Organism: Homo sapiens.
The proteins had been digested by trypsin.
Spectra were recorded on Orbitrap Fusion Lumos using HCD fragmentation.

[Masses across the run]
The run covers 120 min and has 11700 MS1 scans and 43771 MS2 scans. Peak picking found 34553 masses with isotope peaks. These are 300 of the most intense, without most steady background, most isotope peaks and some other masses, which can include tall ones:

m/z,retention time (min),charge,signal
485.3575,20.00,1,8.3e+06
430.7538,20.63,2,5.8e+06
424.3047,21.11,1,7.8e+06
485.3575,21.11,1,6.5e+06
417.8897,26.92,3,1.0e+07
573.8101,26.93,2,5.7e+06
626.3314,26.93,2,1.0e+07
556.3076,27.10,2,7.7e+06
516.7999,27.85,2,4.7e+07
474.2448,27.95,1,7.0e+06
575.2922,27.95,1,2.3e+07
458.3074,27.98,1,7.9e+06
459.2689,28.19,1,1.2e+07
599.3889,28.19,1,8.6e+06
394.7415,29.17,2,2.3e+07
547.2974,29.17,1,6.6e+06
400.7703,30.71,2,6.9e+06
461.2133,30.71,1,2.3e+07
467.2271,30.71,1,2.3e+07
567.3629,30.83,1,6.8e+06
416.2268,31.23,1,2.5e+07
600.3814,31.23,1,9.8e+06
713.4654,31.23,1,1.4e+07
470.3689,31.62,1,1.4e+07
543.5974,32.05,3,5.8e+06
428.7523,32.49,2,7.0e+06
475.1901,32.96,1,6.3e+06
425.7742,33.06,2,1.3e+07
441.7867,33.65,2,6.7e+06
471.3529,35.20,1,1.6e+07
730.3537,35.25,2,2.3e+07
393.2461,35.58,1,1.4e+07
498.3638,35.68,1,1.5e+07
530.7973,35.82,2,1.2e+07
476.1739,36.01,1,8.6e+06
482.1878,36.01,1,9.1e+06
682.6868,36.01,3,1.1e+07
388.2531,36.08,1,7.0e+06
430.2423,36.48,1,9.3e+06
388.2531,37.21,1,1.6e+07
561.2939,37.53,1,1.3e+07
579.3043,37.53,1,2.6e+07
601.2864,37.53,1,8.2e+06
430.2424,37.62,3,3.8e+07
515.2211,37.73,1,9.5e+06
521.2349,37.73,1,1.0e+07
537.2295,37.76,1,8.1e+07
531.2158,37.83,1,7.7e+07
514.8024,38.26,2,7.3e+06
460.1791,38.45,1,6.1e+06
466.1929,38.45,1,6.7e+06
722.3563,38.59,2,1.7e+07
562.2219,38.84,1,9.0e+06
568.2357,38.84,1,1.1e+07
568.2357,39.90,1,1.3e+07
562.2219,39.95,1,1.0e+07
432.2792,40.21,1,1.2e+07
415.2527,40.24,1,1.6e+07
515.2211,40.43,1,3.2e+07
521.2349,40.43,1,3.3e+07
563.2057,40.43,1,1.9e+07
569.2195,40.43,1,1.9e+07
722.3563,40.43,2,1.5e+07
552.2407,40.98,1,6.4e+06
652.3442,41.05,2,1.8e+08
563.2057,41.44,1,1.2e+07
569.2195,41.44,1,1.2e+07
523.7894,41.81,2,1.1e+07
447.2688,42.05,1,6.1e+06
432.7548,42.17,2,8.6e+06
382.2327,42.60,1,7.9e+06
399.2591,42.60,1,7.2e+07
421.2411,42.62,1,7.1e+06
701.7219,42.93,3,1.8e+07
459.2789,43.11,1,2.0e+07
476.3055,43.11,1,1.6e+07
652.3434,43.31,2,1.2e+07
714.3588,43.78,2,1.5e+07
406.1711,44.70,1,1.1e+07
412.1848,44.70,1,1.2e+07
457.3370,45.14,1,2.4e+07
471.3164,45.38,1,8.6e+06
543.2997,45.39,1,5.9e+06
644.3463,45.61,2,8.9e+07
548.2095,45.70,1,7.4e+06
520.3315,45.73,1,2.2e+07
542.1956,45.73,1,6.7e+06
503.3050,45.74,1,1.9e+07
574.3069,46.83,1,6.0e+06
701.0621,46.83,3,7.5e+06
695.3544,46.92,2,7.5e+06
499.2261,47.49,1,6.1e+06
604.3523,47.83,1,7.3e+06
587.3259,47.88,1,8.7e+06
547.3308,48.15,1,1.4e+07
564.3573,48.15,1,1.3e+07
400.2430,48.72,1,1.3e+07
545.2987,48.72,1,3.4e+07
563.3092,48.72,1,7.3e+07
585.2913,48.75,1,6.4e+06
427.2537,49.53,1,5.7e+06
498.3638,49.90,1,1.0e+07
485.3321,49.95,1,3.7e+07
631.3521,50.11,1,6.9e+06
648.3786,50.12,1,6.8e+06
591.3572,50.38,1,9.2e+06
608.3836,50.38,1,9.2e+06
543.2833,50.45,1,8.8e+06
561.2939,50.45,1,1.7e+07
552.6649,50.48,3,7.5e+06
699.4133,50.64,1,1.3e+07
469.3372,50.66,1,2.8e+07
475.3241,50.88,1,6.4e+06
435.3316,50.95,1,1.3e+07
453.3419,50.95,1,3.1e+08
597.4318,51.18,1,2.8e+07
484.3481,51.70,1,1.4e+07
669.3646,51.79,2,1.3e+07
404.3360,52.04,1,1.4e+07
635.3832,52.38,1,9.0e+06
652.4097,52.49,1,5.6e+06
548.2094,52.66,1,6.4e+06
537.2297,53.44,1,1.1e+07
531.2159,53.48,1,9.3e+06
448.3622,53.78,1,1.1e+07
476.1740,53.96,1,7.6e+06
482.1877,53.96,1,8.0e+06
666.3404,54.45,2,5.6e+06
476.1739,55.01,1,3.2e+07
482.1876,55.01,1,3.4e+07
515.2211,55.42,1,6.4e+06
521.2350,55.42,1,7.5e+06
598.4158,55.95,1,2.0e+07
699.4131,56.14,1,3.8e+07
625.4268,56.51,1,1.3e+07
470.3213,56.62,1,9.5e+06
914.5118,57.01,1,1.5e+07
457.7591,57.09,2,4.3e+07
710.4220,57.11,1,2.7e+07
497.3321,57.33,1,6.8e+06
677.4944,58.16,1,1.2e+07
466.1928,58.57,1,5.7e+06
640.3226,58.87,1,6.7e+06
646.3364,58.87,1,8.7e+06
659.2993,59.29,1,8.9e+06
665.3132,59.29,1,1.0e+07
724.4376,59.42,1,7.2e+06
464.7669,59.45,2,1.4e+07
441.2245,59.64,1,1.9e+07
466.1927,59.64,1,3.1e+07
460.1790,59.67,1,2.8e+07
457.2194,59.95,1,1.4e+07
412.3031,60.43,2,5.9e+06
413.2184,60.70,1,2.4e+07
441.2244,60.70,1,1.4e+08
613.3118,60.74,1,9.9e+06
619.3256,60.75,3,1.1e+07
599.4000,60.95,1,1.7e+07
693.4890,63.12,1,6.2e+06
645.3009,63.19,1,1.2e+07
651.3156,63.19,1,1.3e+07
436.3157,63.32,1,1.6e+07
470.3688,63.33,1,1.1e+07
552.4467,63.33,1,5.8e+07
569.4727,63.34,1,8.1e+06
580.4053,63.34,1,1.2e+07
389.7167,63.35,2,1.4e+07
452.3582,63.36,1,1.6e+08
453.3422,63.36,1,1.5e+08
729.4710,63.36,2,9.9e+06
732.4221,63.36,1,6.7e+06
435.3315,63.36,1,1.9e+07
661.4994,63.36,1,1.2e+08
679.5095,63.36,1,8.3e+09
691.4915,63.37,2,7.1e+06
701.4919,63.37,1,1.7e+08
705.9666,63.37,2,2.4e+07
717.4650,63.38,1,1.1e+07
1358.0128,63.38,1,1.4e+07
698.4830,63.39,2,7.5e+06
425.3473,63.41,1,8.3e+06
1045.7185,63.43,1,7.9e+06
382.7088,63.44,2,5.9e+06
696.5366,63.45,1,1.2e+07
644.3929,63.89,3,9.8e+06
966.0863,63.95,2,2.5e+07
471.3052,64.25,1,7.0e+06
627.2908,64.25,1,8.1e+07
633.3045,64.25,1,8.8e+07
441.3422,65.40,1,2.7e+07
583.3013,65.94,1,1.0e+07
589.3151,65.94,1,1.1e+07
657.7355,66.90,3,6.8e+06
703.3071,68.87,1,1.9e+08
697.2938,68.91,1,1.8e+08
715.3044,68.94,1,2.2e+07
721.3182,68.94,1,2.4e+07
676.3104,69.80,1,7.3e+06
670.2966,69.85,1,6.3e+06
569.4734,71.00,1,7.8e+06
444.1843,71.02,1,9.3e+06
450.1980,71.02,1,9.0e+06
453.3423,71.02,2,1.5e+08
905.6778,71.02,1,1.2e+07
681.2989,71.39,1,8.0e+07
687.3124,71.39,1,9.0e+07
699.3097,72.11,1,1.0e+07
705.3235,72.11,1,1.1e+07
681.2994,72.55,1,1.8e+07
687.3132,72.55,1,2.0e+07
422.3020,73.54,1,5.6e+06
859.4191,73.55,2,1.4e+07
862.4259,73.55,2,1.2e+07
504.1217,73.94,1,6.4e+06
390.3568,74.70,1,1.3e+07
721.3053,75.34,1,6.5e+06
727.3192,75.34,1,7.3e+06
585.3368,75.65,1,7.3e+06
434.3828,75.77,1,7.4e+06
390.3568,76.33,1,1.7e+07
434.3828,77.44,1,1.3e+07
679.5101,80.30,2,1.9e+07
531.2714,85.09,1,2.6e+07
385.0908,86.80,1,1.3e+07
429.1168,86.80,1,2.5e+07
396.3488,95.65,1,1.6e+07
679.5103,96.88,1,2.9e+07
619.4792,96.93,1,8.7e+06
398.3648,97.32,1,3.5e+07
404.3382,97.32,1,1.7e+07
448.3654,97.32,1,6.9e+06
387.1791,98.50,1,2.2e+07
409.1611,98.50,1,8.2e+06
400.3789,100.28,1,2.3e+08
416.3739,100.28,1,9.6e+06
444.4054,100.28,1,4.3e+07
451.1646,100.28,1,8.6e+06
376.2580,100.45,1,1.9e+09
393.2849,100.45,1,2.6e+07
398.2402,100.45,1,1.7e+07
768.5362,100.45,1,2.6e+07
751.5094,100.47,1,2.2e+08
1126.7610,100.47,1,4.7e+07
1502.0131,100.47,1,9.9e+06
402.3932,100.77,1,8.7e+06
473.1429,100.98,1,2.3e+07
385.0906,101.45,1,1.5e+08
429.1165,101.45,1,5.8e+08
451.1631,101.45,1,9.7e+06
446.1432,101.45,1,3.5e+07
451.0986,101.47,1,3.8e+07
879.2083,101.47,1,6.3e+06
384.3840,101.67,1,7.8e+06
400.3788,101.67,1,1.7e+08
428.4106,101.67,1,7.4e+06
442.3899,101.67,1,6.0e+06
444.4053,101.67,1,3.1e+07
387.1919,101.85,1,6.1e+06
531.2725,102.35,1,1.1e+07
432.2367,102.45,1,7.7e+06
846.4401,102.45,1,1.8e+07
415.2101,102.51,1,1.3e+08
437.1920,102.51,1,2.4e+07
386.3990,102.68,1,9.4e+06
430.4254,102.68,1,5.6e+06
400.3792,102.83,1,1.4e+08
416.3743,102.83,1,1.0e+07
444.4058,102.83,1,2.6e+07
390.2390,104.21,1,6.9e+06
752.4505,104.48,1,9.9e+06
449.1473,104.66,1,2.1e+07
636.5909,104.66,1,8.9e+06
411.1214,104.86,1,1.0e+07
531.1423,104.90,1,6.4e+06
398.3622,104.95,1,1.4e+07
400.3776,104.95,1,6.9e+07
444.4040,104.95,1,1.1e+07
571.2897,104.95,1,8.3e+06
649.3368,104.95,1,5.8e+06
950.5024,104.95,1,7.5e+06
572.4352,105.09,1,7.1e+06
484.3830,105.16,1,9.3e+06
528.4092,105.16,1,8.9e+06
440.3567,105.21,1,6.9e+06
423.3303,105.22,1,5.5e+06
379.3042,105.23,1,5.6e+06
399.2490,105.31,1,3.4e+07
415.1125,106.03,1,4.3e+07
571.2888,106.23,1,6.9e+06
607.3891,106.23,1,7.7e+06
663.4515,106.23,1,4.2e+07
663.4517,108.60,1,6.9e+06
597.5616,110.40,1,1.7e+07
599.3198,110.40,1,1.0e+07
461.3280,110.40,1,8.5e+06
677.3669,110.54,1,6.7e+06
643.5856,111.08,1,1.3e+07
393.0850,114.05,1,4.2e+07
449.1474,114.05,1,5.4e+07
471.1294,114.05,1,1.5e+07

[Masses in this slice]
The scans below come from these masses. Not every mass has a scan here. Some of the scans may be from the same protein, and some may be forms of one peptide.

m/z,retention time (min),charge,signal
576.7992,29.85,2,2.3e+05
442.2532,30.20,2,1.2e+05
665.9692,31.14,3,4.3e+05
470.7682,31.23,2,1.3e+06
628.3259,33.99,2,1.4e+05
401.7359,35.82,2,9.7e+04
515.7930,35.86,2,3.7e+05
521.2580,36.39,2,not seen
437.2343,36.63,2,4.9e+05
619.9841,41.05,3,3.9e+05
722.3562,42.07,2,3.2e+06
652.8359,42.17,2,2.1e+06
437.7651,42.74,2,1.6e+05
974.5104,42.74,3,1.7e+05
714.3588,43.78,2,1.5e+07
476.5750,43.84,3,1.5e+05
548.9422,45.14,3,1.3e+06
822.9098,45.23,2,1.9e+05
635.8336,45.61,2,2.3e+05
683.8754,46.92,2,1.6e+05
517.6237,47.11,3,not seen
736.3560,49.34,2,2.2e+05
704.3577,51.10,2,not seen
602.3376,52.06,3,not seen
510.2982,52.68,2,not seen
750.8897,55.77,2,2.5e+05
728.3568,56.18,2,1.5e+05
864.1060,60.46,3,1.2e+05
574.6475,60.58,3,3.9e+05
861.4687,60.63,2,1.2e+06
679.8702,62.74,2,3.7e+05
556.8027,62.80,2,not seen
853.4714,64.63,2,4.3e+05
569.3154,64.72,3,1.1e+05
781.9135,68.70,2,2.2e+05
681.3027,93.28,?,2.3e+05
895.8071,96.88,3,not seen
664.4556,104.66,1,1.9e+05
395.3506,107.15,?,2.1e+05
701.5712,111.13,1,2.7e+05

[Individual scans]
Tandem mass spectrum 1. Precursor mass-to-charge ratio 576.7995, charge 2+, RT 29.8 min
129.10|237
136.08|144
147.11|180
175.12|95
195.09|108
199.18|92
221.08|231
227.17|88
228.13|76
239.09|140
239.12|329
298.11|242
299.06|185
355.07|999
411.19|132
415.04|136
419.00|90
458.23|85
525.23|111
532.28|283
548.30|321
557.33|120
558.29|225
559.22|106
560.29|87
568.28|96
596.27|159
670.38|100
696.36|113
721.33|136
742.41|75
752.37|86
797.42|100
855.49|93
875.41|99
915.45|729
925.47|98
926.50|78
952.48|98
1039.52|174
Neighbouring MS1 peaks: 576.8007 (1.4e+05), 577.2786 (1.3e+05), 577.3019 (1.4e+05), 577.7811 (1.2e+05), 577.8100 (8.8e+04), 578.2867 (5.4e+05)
Possible peptides:
1. ISKDLANIC[Trioxidation]K	probable
Source protein: Complex I assembly factor TIMMDC1, mitochondrial (TIMMDC1, Q9NPL8)
Matched peaks:
147.11 → y1
298.11 → y2
411.19 → y3
525.23 → y4
596.27 → y5
952.48 → y8
1039.52 → y9
557.33 → b5
742.41 → b7
855.49 → b8
129.10 → y1-18
568.28 → parent-17(2+)

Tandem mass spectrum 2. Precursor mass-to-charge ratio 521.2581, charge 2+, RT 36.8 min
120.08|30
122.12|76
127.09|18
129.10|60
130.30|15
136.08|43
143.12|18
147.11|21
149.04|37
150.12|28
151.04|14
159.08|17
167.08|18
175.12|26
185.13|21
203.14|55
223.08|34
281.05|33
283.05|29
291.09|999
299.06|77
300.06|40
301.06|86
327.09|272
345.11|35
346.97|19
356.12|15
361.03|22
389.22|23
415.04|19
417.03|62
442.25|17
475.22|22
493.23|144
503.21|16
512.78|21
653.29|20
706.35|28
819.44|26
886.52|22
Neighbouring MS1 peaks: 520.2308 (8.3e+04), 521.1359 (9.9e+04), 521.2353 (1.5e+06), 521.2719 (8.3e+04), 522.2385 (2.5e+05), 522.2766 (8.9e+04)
Possible peptides:
1. M[Oxidation]KLPGYLM[Oxidation]G	probable
Source protein: Oligosaccharyltransferase complex subunit OSTC (OSTC, Q9NRP0)
Matched peaks:
223.08 → y2
653.29 → y6
389.22 → b3
706.35 → b6
819.44 → b7
159.08 → y2-64
136.08 → Imm-Y

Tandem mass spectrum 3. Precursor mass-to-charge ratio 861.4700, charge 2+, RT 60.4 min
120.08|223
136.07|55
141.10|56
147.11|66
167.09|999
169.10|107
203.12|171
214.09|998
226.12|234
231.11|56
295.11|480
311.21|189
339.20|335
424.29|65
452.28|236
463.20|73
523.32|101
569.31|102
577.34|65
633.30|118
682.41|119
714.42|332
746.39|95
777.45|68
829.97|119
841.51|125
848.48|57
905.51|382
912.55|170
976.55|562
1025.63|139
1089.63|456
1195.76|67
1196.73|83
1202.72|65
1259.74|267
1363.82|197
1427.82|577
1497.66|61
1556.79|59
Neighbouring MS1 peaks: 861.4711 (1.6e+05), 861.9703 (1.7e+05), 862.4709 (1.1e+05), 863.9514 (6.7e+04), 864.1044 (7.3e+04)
Possible peptides:
1. FM[Oxidation]PAGLIAGASLLM[Oxidation]VAK	secure
Source protein: Transmembrane protein 14C (TMEM14C, Q9P0S9)
Matched peaks:
147.11 → y1
577.34 → y5
777.45 → y7
848.48 → y8
905.51 → y9
976.55 → y10
1089.63 → y11
1202.72 → y12
1259.74 → y13
1427.82 → y15
714.42 → y15(2+)
295.11 → b2
463.20 → b4
633.30 → b6
746.39 → b7
841.51 → y9-64
912.55 → y10-64
1025.63 → y11-64
1363.82 → y15-64
231.11 → b2-64
569.31 → b6-64
141.10 → internal-PA-28
169.10 → internal-PA
226.12 → internal-PAG
339.20 → internal-PAGL
452.28 → internal-PAGLI
523.32 → internal-PAGLIA
120.08 → Imm-F

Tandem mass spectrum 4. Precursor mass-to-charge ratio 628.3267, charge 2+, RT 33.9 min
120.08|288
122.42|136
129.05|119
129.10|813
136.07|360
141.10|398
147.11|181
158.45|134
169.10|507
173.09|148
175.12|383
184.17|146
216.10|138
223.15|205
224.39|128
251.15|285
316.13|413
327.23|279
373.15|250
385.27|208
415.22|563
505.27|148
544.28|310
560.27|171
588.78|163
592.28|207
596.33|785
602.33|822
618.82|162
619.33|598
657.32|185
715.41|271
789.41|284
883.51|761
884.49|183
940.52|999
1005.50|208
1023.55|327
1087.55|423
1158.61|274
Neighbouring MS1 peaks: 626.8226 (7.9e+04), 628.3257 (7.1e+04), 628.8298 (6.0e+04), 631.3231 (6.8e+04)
Possible peptides:
1. PAM[Oxidation]GPALGAGIER	secure
Source protein: Heterogeneous nuclear ribonucleoprotein M (HNRNPM, P52272)
Matched peaks:
175.12 → y1
602.33 → y6
715.41 → y7
883.51 → y9
940.52 → y10
1087.55 → y11
544.28 → y11(2+)
169.10 → b2
316.13 → b3
373.15 → b4
1023.55 → y11-64
141.10 → a2
596.33 → parent-64(2+)
619.33 → parent-18(2+)

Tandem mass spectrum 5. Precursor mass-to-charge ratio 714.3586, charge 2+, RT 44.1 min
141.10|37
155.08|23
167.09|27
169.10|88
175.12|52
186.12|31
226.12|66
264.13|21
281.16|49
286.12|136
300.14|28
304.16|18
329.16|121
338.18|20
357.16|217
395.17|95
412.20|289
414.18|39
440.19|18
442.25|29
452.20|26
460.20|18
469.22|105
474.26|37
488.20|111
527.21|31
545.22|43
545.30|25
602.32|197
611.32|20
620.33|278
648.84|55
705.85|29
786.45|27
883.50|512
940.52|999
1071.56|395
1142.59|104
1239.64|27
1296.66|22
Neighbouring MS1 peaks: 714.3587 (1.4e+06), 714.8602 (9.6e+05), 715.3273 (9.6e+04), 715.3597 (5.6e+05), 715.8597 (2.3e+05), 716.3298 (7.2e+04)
Relative to scan 4, the neutral mass is about 172.06 Da heavier. Shared peaks include scan 4's y1, y6, y9 and y10. Moved by the same mass: scan 4's b3 to 488.20 (b5 here), b4 to 545.22 (b6 here).
Possible peptides:
1. MGPAMGPALGAGIER	secure
Source protein: Heterogeneous nuclear ribonucleoprotein M (HNRNPM, P52272)
Matched peaks:
175.12 → y1
304.16 → y2
474.26 → y4
545.30 → y5
602.32 → y6
786.45 → y8
883.50 → y9
442.25 → y9(2+)
940.52 → y10
1071.56 → y11
1142.59 → y12
620.33 → y13(2+)
1296.66 → y14
648.84 → y14(2+)
286.12 → b3
357.16 → b4
488.20 → b5
545.22 → b6
611.32 → y13-18(2+)
527.21 → b6-18
329.16 → a4
460.20 → a5
141.10 → internal-PA-28
155.08 → internal-GP
169.10 → internal-PA
226.12 → internal-GPA
300.14 → internal-PAM

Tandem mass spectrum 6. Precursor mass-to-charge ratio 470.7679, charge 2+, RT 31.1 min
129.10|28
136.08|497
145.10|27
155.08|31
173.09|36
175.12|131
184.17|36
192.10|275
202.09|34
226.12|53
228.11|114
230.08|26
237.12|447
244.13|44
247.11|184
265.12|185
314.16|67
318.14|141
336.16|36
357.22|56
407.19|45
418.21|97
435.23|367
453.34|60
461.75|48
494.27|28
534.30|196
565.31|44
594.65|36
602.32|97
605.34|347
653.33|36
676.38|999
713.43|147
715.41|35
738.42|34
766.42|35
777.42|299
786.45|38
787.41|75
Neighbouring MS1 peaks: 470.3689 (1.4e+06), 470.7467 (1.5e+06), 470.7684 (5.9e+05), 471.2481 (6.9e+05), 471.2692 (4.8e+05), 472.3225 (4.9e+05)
Possible peptides: unknown

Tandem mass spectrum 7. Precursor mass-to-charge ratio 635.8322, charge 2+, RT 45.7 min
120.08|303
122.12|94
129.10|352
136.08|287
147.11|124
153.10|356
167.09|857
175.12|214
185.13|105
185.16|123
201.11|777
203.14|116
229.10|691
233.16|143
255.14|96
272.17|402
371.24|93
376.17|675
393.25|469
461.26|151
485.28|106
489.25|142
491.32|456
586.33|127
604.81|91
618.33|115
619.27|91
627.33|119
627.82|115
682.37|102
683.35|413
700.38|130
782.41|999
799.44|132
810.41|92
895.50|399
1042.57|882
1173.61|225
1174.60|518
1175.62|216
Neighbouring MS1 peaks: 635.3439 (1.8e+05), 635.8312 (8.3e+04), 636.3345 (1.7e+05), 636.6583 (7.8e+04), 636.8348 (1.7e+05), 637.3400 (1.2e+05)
Possible peptides:
1. PMFIVN[Ammonia-loss]TNVPR	favoured
Source protein: Macrophage migration inhibitory factor (MIF, P14174), if the peptide is right
Matched peaks:
175.12 → y1
272.17 → y2
371.24 → y3
485.28 → y4
586.33 → y5
683.35 → y6
782.41 → y7
895.50 → y8
1042.57 → y9
1173.61 → y10
229.10 → b2
376.17 → b3
489.25 → b4
255.14 → y2-17
201.11 → a2
461.26 → a4
120.08 → Imm-F

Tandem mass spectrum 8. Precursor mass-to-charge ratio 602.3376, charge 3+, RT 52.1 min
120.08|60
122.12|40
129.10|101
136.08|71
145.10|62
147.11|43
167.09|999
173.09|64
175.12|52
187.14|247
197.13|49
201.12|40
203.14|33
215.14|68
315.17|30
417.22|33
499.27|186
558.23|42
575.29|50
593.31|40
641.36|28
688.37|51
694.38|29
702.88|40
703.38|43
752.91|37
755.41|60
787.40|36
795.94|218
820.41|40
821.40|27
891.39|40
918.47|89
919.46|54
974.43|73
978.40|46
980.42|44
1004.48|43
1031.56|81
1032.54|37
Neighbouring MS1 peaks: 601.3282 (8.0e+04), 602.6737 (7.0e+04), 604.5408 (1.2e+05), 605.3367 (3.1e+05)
Possible peptides:
1. TISVQFNQLFLRPNK	probable
Source protein: Integrator complex subunit 8 (INTS8, Q75QN2)
Matched peaks:
147.11 → y1
702.88 → y11(2+)
795.94 → y13(2+)
215.14 → b2
918.47 → b8
1031.56 → b9
129.10 → y1-18
694.38 → y11-17(2+)
197.13 → b2-18
187.14 → a2
315.17 → internal-SVQ
120.08 → Imm-F
703.38 → y11(2+) 13C

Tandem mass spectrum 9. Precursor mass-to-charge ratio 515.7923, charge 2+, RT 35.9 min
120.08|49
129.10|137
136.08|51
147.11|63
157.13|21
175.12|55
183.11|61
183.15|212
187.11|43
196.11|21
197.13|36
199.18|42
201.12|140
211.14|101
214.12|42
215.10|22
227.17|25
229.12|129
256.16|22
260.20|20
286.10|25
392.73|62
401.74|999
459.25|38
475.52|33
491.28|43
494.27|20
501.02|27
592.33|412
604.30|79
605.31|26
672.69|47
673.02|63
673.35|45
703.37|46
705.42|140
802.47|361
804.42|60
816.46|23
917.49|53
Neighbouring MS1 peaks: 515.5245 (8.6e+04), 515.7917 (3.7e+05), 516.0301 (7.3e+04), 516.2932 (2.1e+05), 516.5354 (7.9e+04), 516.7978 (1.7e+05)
Possible peptides:
1. LDPITSSGIK	secure
Source protein: Lysophosphatidylserine lipase ABHD12 (ABHD12, Q8N2K0)
Matched peaks:
147.11 → y1
260.20 → y2
491.28 → y5
592.33 → y6
705.42 → y7
802.47 → y8
401.74 → y8(2+)
917.49 → y9
459.25 → y9(2+)
229.12 → b2
129.10 → y1-18
392.73 → y8-18(2+)
201.12 → a2
183.15 → internal-PI-28
211.14 → internal-PI

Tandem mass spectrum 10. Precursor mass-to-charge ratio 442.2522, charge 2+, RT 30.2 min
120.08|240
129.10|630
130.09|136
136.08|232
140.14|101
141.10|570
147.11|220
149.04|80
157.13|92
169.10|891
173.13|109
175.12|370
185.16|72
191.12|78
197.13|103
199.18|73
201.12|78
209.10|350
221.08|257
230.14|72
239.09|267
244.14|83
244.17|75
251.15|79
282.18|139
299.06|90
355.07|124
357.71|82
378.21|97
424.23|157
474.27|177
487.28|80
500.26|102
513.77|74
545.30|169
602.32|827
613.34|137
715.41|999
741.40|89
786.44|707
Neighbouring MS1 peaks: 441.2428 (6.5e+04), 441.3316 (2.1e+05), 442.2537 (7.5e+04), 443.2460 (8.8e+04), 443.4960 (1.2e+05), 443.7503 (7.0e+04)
Compared with scan 5, the neutral mass is about 544.21 Da lighter. The peaks in common include that scan's y1, y4, y5, y6 and y8.
Possible peptides:
1. PALGAGIER	secure
Source protein: Heterogeneous nuclear ribonucleoprotein M (HNRNPM, P52272)
Matched peaks:
175.12 → y1
474.27 → y4
545.30 → y5
602.32 → y6
715.41 → y7
786.44 → y8
169.10 → b2
282.18 → b3
141.10 → a2

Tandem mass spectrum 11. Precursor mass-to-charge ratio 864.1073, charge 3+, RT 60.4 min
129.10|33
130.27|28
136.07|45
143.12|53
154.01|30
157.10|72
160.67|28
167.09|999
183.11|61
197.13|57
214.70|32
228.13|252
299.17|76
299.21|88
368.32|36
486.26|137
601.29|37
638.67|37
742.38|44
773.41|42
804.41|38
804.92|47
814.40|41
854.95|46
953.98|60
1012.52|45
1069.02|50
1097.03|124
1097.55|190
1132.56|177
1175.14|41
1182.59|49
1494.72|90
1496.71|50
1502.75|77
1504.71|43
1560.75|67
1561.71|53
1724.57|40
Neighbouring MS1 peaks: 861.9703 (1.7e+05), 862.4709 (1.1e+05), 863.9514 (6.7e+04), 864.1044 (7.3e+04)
Possible peptides:
1. VGAVAGNDWLIWDITRSSYPQNK	probable
Source protein: Nucleoporin Nup37 (NUP37, Q8NFH4)
Matched peaks:
486.26 → y4
1494.72 → y12
804.41 → y13(2+)
953.98 → y15(2+)
1097.03 → y18(2+)
1132.56 → y19(2+)
157.10 → b2
228.13 → b3
129.10 → a2
299.17 → internal-GAVA
136.07 → Imm-Y

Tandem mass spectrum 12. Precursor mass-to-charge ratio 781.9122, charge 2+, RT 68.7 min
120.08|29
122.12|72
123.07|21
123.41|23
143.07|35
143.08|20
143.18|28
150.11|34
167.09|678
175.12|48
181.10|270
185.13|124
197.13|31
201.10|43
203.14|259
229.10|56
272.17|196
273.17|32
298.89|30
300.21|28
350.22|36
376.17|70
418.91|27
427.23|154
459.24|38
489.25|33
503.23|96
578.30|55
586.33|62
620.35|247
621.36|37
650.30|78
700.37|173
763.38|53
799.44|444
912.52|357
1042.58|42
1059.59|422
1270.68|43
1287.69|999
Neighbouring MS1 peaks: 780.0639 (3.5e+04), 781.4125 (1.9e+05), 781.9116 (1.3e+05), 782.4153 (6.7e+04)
Possible peptides:
1. IRNRC[Carbamidomethyl]VM[Oxidation]TSRPR as its M+1 isotope	uncertain
Source protein: Small ribosomal subunit protein uS14m (MRPS14, O60783), if the peptide is right
Matched peaks:
175.12 → y1
272.17 → y2
763.38 → y6
700.37 → b5
799.44 → b6
503.23 → y8-17(2+)

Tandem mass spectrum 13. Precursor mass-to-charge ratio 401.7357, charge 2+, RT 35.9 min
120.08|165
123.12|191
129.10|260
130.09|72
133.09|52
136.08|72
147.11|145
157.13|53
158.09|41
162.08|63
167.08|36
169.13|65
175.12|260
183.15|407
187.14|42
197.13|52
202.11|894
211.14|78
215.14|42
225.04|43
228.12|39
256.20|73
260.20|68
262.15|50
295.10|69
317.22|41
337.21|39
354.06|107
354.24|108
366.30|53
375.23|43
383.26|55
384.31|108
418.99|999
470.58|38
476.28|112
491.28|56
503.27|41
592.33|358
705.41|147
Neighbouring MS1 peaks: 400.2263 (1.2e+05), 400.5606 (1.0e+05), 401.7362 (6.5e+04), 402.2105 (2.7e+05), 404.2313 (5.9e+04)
Compared with scan 9, the neutral mass is about 228.11 Da lighter. The peaks in common include that scan's y1, y2, y5, y6 and y7.
Possible peptides:
1. PITSSGIK	secure
Source protein: Lysophosphatidylserine lipase ABHD12 (ABHD12, Q8N2K0)
Matched peaks:
147.11 → y1
260.20 → y2
317.22 → y3
491.28 → y5
592.33 → y6
705.41 → y7
211.14 → b2
129.10 → y1-18
130.09 → y1-17
183.15 → a2

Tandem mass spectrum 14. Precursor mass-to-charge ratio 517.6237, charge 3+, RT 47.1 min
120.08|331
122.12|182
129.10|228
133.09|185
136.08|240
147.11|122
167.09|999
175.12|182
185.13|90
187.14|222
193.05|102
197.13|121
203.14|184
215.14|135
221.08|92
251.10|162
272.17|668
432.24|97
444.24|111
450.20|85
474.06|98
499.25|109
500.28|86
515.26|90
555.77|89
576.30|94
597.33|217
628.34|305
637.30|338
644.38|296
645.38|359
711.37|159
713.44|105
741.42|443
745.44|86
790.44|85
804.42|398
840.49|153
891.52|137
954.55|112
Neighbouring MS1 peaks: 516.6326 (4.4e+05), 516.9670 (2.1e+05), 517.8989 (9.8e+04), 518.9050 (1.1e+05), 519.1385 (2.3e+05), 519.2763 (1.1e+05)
Possible peptides:
1. TRAADLLVNPLDPR	secure
Source protein: SRSF protein kinase 2 (SRPK2, P78362)
Matched peaks:
175.12 → y1
272.17 → y2
500.28 → y4
597.33 → y5
711.37 → y6
628.34 → b6
741.42 → b7
840.49 → b8

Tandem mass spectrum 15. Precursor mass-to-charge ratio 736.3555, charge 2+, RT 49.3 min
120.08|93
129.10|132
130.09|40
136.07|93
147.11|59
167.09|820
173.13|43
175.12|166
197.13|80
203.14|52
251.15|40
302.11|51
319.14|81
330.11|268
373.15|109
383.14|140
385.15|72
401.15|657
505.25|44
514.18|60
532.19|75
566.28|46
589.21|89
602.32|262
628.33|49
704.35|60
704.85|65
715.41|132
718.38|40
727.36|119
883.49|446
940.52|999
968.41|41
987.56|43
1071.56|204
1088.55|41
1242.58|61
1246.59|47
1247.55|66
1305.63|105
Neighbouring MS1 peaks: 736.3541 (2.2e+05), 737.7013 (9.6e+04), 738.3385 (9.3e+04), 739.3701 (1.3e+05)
Against scan 5, this peptide measures about 43.99 Da heavier. Recurring here: that scan's y1, y6, y9, y10 and y11. Moved by the same mass: that scan's b3 to 330.11, b4 to 401.15, b5 to 532.19, b6 to 589.21.
Possible peptides:
1. [Formyl]-M[Oxidation]GPAMGPALGAGIER	favoured
Source protein: Heterogeneous nuclear ribonucleoprotein M (HNRNPM, P52272), if the peptide is right
Matched peaks:
175.12 → y1
602.32 → y6
715.41 → y7
883.49 → y9
940.52 → y10
1071.56 → y11
330.11 → b3
401.15 → b4
532.19 → b5
589.21 → b6
383.14 → b4-18
514.18 → b5-18
302.11 → a3
373.15 → a4
727.36 → parent-18(2+)

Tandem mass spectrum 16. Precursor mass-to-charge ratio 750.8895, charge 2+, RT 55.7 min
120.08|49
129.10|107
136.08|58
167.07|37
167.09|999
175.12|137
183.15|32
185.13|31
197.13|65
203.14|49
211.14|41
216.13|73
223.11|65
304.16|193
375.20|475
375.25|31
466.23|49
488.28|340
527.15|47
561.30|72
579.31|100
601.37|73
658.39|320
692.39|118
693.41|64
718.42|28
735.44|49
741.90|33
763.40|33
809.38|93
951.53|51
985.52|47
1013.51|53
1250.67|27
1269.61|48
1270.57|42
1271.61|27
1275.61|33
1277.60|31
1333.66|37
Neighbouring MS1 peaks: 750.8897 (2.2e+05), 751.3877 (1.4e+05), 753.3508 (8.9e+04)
Possible peptides:
1. SYSKLLC[Trioxidation]GLLAER	probable
Source protein: Macrophage migration inhibitory factor (MIF, P14174)
Matched peaks:
175.12 → y1
304.16 → y2
375.20 → y3
488.28 → y4
601.37 → y5
658.39 → y6
809.38 → y7
1250.67 → y11
466.23 → b4
579.31 → b5
692.39 → b6
1013.51 → b9
561.30 → b5-18
223.11 → a2
216.13 → internal-SK
136.08 → Imm-Y

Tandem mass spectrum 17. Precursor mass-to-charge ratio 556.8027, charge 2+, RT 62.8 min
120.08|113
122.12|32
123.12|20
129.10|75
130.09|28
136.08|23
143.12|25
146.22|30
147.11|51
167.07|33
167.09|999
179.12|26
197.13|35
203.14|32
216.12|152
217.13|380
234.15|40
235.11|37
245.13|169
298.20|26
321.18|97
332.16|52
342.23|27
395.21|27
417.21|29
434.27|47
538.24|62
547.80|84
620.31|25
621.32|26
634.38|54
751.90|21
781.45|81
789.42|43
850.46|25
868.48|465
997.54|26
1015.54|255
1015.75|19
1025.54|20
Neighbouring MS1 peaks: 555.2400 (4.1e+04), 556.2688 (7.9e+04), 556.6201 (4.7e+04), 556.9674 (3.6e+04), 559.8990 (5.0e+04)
Possible peptides:
1. PFSFSLLSSK	secure
Source protein: V-type proton ATPase 116 kDa subunit a 2 (ATP6V0A2, Q9Y487)
Matched peaks:
147.11 → y1
234.15 → y2
321.18 → y3
434.27 → y4
634.38 → y6
781.45 → y7
868.48 → y8
1015.54 → y9
245.13 → b2
332.16 → b3
129.10 → y1-18
130.09 → y1-17
850.46 → y8-18
997.54 → y9-18
217.13 → a2
547.80 → parent-18(2+)
235.11 → internal-FS
120.08 → Imm-F

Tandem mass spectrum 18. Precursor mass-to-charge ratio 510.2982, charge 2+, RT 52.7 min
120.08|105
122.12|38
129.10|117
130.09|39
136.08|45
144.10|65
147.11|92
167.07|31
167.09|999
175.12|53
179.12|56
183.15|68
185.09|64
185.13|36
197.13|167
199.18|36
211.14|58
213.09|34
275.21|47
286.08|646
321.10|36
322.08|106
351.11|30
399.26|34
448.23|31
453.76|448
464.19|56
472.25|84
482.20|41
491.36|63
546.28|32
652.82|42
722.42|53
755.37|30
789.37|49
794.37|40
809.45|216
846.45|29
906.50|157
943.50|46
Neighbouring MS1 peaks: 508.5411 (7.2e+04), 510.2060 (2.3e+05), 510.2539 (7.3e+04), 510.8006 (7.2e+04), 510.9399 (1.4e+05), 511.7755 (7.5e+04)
Possible peptides:
1. LPSWIYLK	probable
Source protein: Very-long-chain 3-oxoacyl-CoA reductase (HSD17B12, Q53GQ0)
Matched peaks:
147.11 → y1
722.42 → y5
809.45 → y6
906.50 → y7
453.76 → y7(2+)
211.14 → b2
129.10 → y1-18
130.09 → y1-17
183.15 → a2
136.08 → Imm-Y

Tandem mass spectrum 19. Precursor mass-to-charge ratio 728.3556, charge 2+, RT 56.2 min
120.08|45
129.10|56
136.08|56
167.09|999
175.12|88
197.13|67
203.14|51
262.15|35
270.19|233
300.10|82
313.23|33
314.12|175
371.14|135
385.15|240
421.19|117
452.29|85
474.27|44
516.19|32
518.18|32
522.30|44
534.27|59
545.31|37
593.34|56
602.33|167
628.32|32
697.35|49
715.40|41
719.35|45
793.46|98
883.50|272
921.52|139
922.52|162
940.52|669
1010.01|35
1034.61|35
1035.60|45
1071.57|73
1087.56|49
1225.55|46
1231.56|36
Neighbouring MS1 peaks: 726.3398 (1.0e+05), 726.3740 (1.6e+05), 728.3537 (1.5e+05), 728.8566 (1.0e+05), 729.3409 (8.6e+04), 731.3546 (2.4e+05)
Relative to scan 5, the neutral mass is about 27.99 Da heavier. Recurring here: that scan's y1, y4, y5, y6, y9, y10 and y11. Moved by the same mass: scan 5's b3 to 314.12, b4 to 385.15, b5 to 516.19.
Possible peptides:
1. [Formyl]-MGPAMGPALGAGIER	probable
Source protein: Heterogeneous nuclear ribonucleoprotein M (HNRNPM, P52272)
Matched peaks:
175.12 → y1
474.27 → y4
545.31 → y5
602.33 → y6
715.40 → y7
883.50 → y9
940.52 → y10
1071.57 → y11
314.12 → b3
385.15 → b4
516.19 → b5
719.35 → parent-18(2+)

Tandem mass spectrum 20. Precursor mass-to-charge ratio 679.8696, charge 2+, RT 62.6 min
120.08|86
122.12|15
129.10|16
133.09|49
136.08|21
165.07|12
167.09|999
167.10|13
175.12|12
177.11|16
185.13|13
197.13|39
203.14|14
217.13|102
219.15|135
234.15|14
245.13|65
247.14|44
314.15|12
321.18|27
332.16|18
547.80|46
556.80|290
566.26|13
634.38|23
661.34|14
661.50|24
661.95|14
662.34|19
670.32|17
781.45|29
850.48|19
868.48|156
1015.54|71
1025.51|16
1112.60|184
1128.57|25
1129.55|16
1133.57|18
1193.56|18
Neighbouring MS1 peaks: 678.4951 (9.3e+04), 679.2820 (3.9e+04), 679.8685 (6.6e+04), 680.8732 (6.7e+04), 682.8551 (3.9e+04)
Against scan 17, this peptide measures about 246.13 Da heavier. Shared peaks include scan 17's y2, y3, y6, y7, y8 and y9.
Possible peptides:
1. FVPFSFSLLSSK	secure
Source protein: V-type proton ATPase 116 kDa subunit a 2 (ATP6V0A2, Q9Y487)
Matched peaks:
234.15 → y2
321.18 → y3
634.38 → y6
781.45 → y7
868.48 → y8
1015.54 → y9
1112.60 → y10
556.80 → y10(2+)
247.14 → b2
129.10 → y1-18
547.80 → y10-18(2+)
219.15 → a2
197.13 → internal-VP
217.13 → internal-PF-28
245.13 → internal-PF
314.15 → internal-PFS-18
332.16 → internal-PFS
566.26 → internal-PFSFS
120.08 → Imm-F

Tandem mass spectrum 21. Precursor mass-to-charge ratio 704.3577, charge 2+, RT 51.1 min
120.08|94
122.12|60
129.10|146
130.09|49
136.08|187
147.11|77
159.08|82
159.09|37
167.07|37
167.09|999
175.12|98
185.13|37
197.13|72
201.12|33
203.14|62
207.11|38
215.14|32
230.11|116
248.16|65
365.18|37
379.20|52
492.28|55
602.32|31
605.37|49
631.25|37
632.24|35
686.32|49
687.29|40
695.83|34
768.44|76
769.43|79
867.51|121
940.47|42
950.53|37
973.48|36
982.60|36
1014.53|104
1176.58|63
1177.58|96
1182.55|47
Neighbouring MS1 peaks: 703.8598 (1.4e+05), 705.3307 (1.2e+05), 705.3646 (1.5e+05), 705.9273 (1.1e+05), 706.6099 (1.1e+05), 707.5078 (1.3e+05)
Possible peptides:
1. TGAYM[Oxidation]VYILMTK as its M+1 isotope	secure
Source protein: Very long chain fatty acid elongase 6 (ELOVL6, Q9H5J4)
Matched peaks:
147.11 → y1
248.16 → y2
379.20 → y3
492.28 → y4
605.37 → y5
768.44 → y6
867.51 → y7
1014.53 → y8
159.08 → b2
230.11 → b3
129.10 → y1-18
130.09 → y1-17
136.08 → Imm-Y

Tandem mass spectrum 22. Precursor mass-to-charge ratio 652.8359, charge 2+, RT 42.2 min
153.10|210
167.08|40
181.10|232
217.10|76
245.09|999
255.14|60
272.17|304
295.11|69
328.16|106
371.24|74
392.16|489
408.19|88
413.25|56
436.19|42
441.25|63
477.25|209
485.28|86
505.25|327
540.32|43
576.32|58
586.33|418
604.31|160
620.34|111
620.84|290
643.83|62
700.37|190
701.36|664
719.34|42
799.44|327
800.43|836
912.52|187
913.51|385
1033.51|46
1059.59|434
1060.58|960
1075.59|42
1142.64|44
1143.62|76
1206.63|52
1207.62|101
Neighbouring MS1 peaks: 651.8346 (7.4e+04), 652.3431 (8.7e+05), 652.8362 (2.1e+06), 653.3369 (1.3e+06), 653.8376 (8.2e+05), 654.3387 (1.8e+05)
Possible peptides:
1. PM[Oxidation]FIVN[Deamidated]TNVPR	secure
Source protein: Macrophage migration inhibitory factor (MIF, P14174)
Matched peaks:
272.17 → y2
371.24 → y3
485.28 → y4
586.33 → y5
701.36 → y6
800.43 → y7
913.51 → y8
1060.58 → y9
1207.62 → y10
245.09 → b2
392.16 → b3
505.25 → b4
604.31 → b5
719.34 → b6
1033.51 → b9
255.14 → y2-17
1143.62 → y10-64
181.10 → b2-64
328.16 → b3-64
441.25 → b4-64
217.10 → a2
477.25 → a4
576.32 → a5
620.84 → parent-64(2+)
643.83 → parent-18(2+)
295.11 → internal-M[Oxidation]F
408.19 → internal-M[Oxidation]FI

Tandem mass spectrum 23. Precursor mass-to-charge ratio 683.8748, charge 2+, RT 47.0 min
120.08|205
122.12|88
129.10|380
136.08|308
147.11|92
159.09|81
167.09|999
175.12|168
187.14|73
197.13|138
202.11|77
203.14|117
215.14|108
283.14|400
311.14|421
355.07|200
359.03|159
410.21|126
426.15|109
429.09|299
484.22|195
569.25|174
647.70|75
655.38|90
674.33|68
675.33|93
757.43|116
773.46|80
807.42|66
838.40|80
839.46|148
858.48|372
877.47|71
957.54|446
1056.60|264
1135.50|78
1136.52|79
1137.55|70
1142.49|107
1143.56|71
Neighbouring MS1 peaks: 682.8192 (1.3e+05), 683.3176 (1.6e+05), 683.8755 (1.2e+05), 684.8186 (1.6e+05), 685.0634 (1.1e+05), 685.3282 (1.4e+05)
Possible peptides:
1. YFVVTNNQLLR	secure
Source protein: Protein mono-ADP-ribosyltransferase PARP16 (PARP16, Q8N5Y8)
Matched peaks:
175.12 → y1
757.43 → y6
858.48 → y7
957.54 → y8
1056.60 → y9
311.14 → b2
410.21 → b3
838.40 → b7
283.14 → a2
120.08 → Imm-F
136.08 → Imm-Y

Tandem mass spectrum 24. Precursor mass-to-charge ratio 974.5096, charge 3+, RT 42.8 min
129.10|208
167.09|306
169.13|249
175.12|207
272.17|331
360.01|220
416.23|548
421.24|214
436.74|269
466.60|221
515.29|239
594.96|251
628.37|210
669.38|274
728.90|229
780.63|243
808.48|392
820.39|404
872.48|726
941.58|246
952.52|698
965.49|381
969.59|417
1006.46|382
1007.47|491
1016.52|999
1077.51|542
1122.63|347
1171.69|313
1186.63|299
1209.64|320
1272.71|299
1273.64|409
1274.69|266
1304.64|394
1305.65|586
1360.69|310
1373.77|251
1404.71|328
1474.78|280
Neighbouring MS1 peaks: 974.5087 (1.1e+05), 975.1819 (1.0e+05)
Possible peptides:
1. PVTVTRTTITTTTTSSSGLGSPM[Oxidation]IVGSPR	secure
Source protein: Myeloid-associated differentiation marker (MYADM, Q96S97)
Matched peaks:
175.12 → y1
272.17 → y2
416.23 → y4
515.29 → y5
628.37 → y6
872.48 → y8
436.74 → y8(2+)
1016.52 → y10
1186.63 → y12
1273.64 → y13
1360.69 → y14
969.59 → b9
1171.69 → b11
1272.71 → b12
1373.77 → b13
1474.78 → b14
952.52 → y10-64
1122.63 → y12-64
728.90 → b14-18(2+)
169.13 → a2
941.58 → a9

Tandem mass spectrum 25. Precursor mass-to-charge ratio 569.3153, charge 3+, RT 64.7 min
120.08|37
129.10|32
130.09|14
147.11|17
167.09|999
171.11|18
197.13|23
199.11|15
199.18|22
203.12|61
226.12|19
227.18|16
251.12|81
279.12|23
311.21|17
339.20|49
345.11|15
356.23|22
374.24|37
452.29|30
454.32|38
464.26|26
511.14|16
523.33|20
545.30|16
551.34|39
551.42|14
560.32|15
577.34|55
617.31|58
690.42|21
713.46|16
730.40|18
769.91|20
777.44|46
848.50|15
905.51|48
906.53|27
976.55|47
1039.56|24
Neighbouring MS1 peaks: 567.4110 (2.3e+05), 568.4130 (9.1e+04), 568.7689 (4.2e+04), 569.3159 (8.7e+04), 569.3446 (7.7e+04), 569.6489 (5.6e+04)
Relative to scan 3, the neutral mass is about 16.00 Da lighter. Shared peaks include that scan's y1, y5, y7, y8, y9 and y10. Moved by the same mass: scan 3's b2 to 279.12, b6 to 617.31, b7 to 730.40.
Possible peptides:
1. FMPAGLIAGASLLM[Oxidation]VAK	secure
Source protein: Transmembrane protein 14C (TMEM14C, Q9P0S9)
Matched peaks:
147.11 → y1
464.26 → y4
577.34 → y5
690.42 → y6
777.44 → y7
848.50 → y8
905.51 → y9
976.55 → y10
279.12 → b2
617.31 → b6
730.40 → b7
129.10 → y1-18
130.09 → y1-17
560.32 → y5-17
251.12 → a2
226.12 → internal-PAG
339.20 → internal-PAGL
120.08 → Imm-F

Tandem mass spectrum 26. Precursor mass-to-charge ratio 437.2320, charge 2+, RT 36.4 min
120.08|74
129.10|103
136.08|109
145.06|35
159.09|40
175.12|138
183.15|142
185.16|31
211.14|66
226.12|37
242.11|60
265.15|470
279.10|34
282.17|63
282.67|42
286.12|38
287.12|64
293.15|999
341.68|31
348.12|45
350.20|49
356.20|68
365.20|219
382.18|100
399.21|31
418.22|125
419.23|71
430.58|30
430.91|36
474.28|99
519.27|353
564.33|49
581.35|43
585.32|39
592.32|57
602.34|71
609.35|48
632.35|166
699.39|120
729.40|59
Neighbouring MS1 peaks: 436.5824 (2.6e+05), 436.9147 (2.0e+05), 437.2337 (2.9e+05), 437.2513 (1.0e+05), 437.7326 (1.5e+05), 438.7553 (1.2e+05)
Possible peptides:
1. SGPLTGWR	secure
Source protein: Vesicular integral-membrane protein VIP36 (LMAN2, Q12907)
Matched peaks:
175.12 → y1
418.22 → y3
519.27 → y4
632.35 → y5
729.40 → y6
365.20 → y6(2+)
145.06 → b2
242.11 → b3
356.20 → y6-18(2+)
159.09 → Imm-W

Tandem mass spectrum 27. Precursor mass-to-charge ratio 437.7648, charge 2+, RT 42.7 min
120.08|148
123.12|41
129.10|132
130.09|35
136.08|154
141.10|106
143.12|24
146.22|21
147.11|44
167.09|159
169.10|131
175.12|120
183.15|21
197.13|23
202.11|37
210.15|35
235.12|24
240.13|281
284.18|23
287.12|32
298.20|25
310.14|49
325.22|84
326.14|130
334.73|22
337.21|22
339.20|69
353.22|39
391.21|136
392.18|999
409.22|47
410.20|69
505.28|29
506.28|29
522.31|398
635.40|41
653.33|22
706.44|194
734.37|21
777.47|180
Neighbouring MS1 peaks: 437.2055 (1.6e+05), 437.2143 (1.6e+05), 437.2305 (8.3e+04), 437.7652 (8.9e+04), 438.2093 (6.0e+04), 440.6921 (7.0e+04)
Possible peptides:
1. PAAIPHLR	secure
Source protein: Metal-response element-binding transcription factor 2 (MTF2, Q9Y483)
Matched peaks:
175.12 → y1
522.31 → y4
635.40 → y5
706.44 → y6
777.47 → y7
169.10 → b2
240.13 → b3
353.22 → b4
505.28 → y4-17
141.10 → a2
325.22 → a4

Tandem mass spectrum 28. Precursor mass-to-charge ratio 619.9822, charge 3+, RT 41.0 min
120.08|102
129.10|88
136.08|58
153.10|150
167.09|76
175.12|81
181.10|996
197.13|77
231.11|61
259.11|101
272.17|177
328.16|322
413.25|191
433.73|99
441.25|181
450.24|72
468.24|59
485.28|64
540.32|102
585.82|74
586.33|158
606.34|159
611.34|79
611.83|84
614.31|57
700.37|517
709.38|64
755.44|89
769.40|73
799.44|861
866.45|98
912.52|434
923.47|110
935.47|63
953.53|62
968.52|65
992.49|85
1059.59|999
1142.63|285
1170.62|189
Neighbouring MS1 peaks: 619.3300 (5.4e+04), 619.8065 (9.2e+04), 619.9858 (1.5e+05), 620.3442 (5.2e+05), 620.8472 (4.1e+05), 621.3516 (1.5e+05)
Possible peptides:
1. GRKFYGPEGPYGVFAGR	probable
Source protein: Membrane-associated progesterone receptor component 1 (PGRMC1, O00264)
Matched peaks:
175.12 → y1
450.24 → y4
606.34 → y6
769.40 → y7
866.45 → y8
433.73 → y8(2+)
923.47 → y9
709.38 → b6
935.47 → b8
468.24 → b8(2+)
992.49 → b9
614.31 → parent-17(3+)
120.08 → Imm-F
136.08 → Imm-Y

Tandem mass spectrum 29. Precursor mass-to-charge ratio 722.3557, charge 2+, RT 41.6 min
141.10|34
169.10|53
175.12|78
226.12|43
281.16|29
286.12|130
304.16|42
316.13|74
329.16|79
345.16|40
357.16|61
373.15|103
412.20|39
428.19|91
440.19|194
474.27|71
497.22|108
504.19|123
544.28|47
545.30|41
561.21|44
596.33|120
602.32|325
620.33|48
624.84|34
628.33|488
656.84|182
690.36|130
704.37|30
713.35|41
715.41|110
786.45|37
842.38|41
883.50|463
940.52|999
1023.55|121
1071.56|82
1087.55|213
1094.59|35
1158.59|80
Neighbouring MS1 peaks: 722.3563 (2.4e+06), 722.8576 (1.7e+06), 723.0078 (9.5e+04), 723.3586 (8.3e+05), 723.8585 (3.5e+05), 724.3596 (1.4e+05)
Relative to scan 5, the neutral mass is about 15.99 Da heavier. Recurring here: scan 5's y1, y2, y4, y5, y6, y8, y9 and y10. Shifted by that mass, divided by the ion's charge: scan 5's b5 to 504.19, b6 to 561.21, y11 to 1087.55, y12 to 1158.59, y13(2+) to 628.33.
Possible peptides:
1. MGPAM[Oxidation]GPALGAGIER	secure
Source protein: Heterogeneous nuclear ribonucleoprotein M (HNRNPM, P52272)
Matched peaks:
175.12 → y1
304.16 → y2
474.27 → y4
545.30 → y5
602.32 → y6
715.41 → y7
786.45 → y8
883.50 → y9
940.52 → y10
1087.55 → y11
544.28 → y11(2+)
1158.59 → y12
628.33 → y13(2+)
656.84 → y14(2+)
286.12 → b3
357.16 → b4
504.19 → b5
561.21 → b6
842.38 → b9
1023.55 → y11-64
1094.59 → y12-64
596.33 → y13-64(2+)
624.84 → y14-64(2+)
440.19 → b5-64
497.22 → b6-64
329.16 → a4
690.36 → parent-64(2+)
713.35 → parent-18(2+)
141.10 → internal-PA-28
169.10 → internal-PA
226.12 → internal-GPA
316.13 → internal-PAM[Oxidation]
373.15 → internal-GPAM[Oxidation]

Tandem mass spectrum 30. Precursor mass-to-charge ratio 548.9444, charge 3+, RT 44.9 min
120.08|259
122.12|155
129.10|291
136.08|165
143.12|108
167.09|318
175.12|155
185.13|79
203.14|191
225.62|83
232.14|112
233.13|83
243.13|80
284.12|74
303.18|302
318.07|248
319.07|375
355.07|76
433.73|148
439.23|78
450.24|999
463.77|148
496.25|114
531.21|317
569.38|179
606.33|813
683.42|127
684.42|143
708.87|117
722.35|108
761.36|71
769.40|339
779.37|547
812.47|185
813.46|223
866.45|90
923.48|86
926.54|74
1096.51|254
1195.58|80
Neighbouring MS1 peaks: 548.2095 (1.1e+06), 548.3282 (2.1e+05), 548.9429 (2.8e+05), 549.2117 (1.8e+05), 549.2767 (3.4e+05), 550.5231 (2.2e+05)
Compared with scan 28, the neutral mass is about 213.11 Da lighter. The peaks in common include that scan's y1, y4, y6, y7, y8, y8(2+) and y9. Moved by the same mass: that scan's b8 to 722.35 (b6 here), b9 to 779.37 (b7 here).
Possible peptides:
1. KFYGPEGPYGVFAGR	secure
Source protein: Membrane-associated progesterone receptor component 1 (PGRMC1, O00264)
Matched peaks:
175.12 → y1
232.14 → y2
303.18 → y3
450.24 → y4
225.62 → y4(2+)
606.33 → y6
769.40 → y7
866.45 → y8
433.73 → y8(2+)
923.48 → y9
439.23 → b3
496.25 → b4
722.35 → b6
779.37 → b7
1096.51 → b10
1195.58 → b11
761.36 → b7-18
284.12 → internal-GPE
120.08 → Imm-F
136.08 → Imm-Y

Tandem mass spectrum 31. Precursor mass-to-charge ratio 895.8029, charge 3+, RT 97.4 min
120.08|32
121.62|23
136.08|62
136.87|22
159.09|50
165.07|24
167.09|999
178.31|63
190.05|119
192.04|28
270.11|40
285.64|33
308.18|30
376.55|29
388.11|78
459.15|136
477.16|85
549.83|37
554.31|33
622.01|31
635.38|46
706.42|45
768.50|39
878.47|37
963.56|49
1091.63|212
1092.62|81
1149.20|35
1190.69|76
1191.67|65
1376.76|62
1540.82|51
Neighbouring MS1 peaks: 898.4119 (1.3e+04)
Possible peptides:
1. [Acetyl]-M[Oxidation]ESALPAAGFLYWVGAGTVAYLALR	probable
Source protein: Very-long-chain 3-oxoacyl-CoA reductase (HSD17B12, Q53GQ0)
Matched peaks:
635.38 → y5
706.42 → y6
963.56 → y9
1091.63 → y11
1190.69 → y12
1376.76 → y13
190.05 → b1
477.16 → b4
388.11 → b3-18
459.15 → b4-18
120.08 → Imm-F
136.08 → Imm-Y
159.09 → Imm-W

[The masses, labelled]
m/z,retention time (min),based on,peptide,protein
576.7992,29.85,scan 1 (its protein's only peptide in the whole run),ISKDLANIC[Trioxidation]K,TIMMDC1 (rests on one peptide)
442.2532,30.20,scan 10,PALGAGIER,HNRNPM
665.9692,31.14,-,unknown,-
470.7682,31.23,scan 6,unknown,-
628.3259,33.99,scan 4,PAM[Oxidation]GPALGAGIER,HNRNPM
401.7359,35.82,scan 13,PITSSGIK,ABHD12
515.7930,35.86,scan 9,LDPITSSGIK,ABHD12
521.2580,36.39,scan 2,M[Oxidation]KLPGYLM[Oxidation]G,OSTC
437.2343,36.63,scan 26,SGPLTGWR,LMAN2
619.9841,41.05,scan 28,GRKFYGPEGPYGVFAGR,PGRMC1
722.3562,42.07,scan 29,MGPAM[Oxidation]GPALGAGIER,HNRNPM
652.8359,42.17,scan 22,PM[Oxidation]FIVN[Deamidated]TNVPR,MIF
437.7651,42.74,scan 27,PAAIPHLR,MTF2
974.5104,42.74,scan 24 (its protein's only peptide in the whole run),PVTVTRTTITTTTTSSSGLGSPM[Oxidation]IVGSPR,MYADM (rests on one peptide)
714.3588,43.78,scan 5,MGPAMGPALGAGIER,HNRNPM
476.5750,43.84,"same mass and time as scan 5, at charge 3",MGPAMGPALGAGIER,HNRNPM
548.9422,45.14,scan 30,KFYGPEGPYGVFAGR,PGRMC1
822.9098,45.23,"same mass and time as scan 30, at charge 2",KFYGPEGPYGVFAGR,PGRMC1
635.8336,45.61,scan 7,PMFIVN[Ammonia-loss]TNVPR (uncertain),"MIF, if the peptide is right"
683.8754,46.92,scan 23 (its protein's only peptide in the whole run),YFVVTNNQLLR,PARP16 (rests on one peptide)
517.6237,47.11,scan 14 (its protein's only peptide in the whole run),TRAADLLVNPLDPR,SRPK2 (rests on one peptide)
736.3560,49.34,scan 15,[Formyl]-M[Oxidation]GPAMGPALGAGIER (uncertain),"HNRNPM, if the peptide is right"
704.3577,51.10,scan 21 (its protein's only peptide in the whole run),TGAYM[Oxidation]VYILMTK as its M+1 isotope,ELOVL6 (rests on one peptide)
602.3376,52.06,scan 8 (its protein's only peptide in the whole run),TISVQFNQLFLRPNK,INTS8 (rests on one peptide)
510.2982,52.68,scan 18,LPSWIYLK,HSD17B12
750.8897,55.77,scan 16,SYSKLLC[Trioxidation]GLLAER,MIF
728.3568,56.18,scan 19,[Formyl]-MGPAMGPALGAGIER,HNRNPM
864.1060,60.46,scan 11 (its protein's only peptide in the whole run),VGAVAGNDWLIWDITRSSYPQNK,NUP37 (rests on one peptide)
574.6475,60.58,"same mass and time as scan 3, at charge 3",FM[Oxidation]PAGLIAGASLLM[Oxidation]VAK,TMEM14C
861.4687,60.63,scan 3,FM[Oxidation]PAGLIAGASLLM[Oxidation]VAK,TMEM14C
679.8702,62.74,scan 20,FVPFSFSLLSSK,ATP6V0A2
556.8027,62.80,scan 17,PFSFSLLSSK,ATP6V0A2
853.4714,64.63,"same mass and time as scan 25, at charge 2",FMPAGLIAGASLLM[Oxidation]VAK,TMEM14C
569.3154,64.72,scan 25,FMPAGLIAGASLLM[Oxidation]VAK,TMEM14C
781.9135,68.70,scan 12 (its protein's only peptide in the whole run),IRNRC[Carbamidomethyl]VM[Oxidation]TSRPR as its M+1 isotope (uncertain),"MRPS14, if the peptide is right (rests on one peptide)"
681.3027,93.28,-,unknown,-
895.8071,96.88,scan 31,[Acetyl]-M[Oxidation]ESALPAAGFLYWVGAGTVAYLALR,HSD17B12
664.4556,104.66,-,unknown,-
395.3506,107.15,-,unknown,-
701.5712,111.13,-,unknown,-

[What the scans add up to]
- Scans 4, 5, 10, 19 and 29: 3 peptides of Heterogeneous nuclear ribonucleoprotein M (HNRNPM, P52272). These scans cover residues 592-606 of its 730 residues. Scan 15 may belong here too.
- Scans 9 and 13: 2 peptides of Lysophosphatidylserine lipase ABHD12 (ABHD12, Q8N2K0). These scans cover residues 302-311 of its 398 residues.
- Scans 16 and 22: 2 peptides of Macrophage migration inhibitory factor (MIF, P14174). These scans cover residues 2-12 and 75-87 of its 115 residues. Scan 7 may belong here too.
- Scans 17 and 20: 2 peptides of V-type proton ATPase 116 kDa subunit a 2 (ATP6V0A2, Q9Y487). These scans cover residues 837-848 of its 856 residues.
- Scans 18 and 31: 2 peptides of Very-long-chain 3-oxoacyl-CoA reductase (HSD17B12, Q53GQ0). These scans cover residues 1-25 and 285-292 of its 312 residues.
- Scans 28 and 30: 2 peptides of Membrane-associated progesterone receptor component 1 (PGRMC1, O00264). These scans cover residues 103-119 of its 195 residues.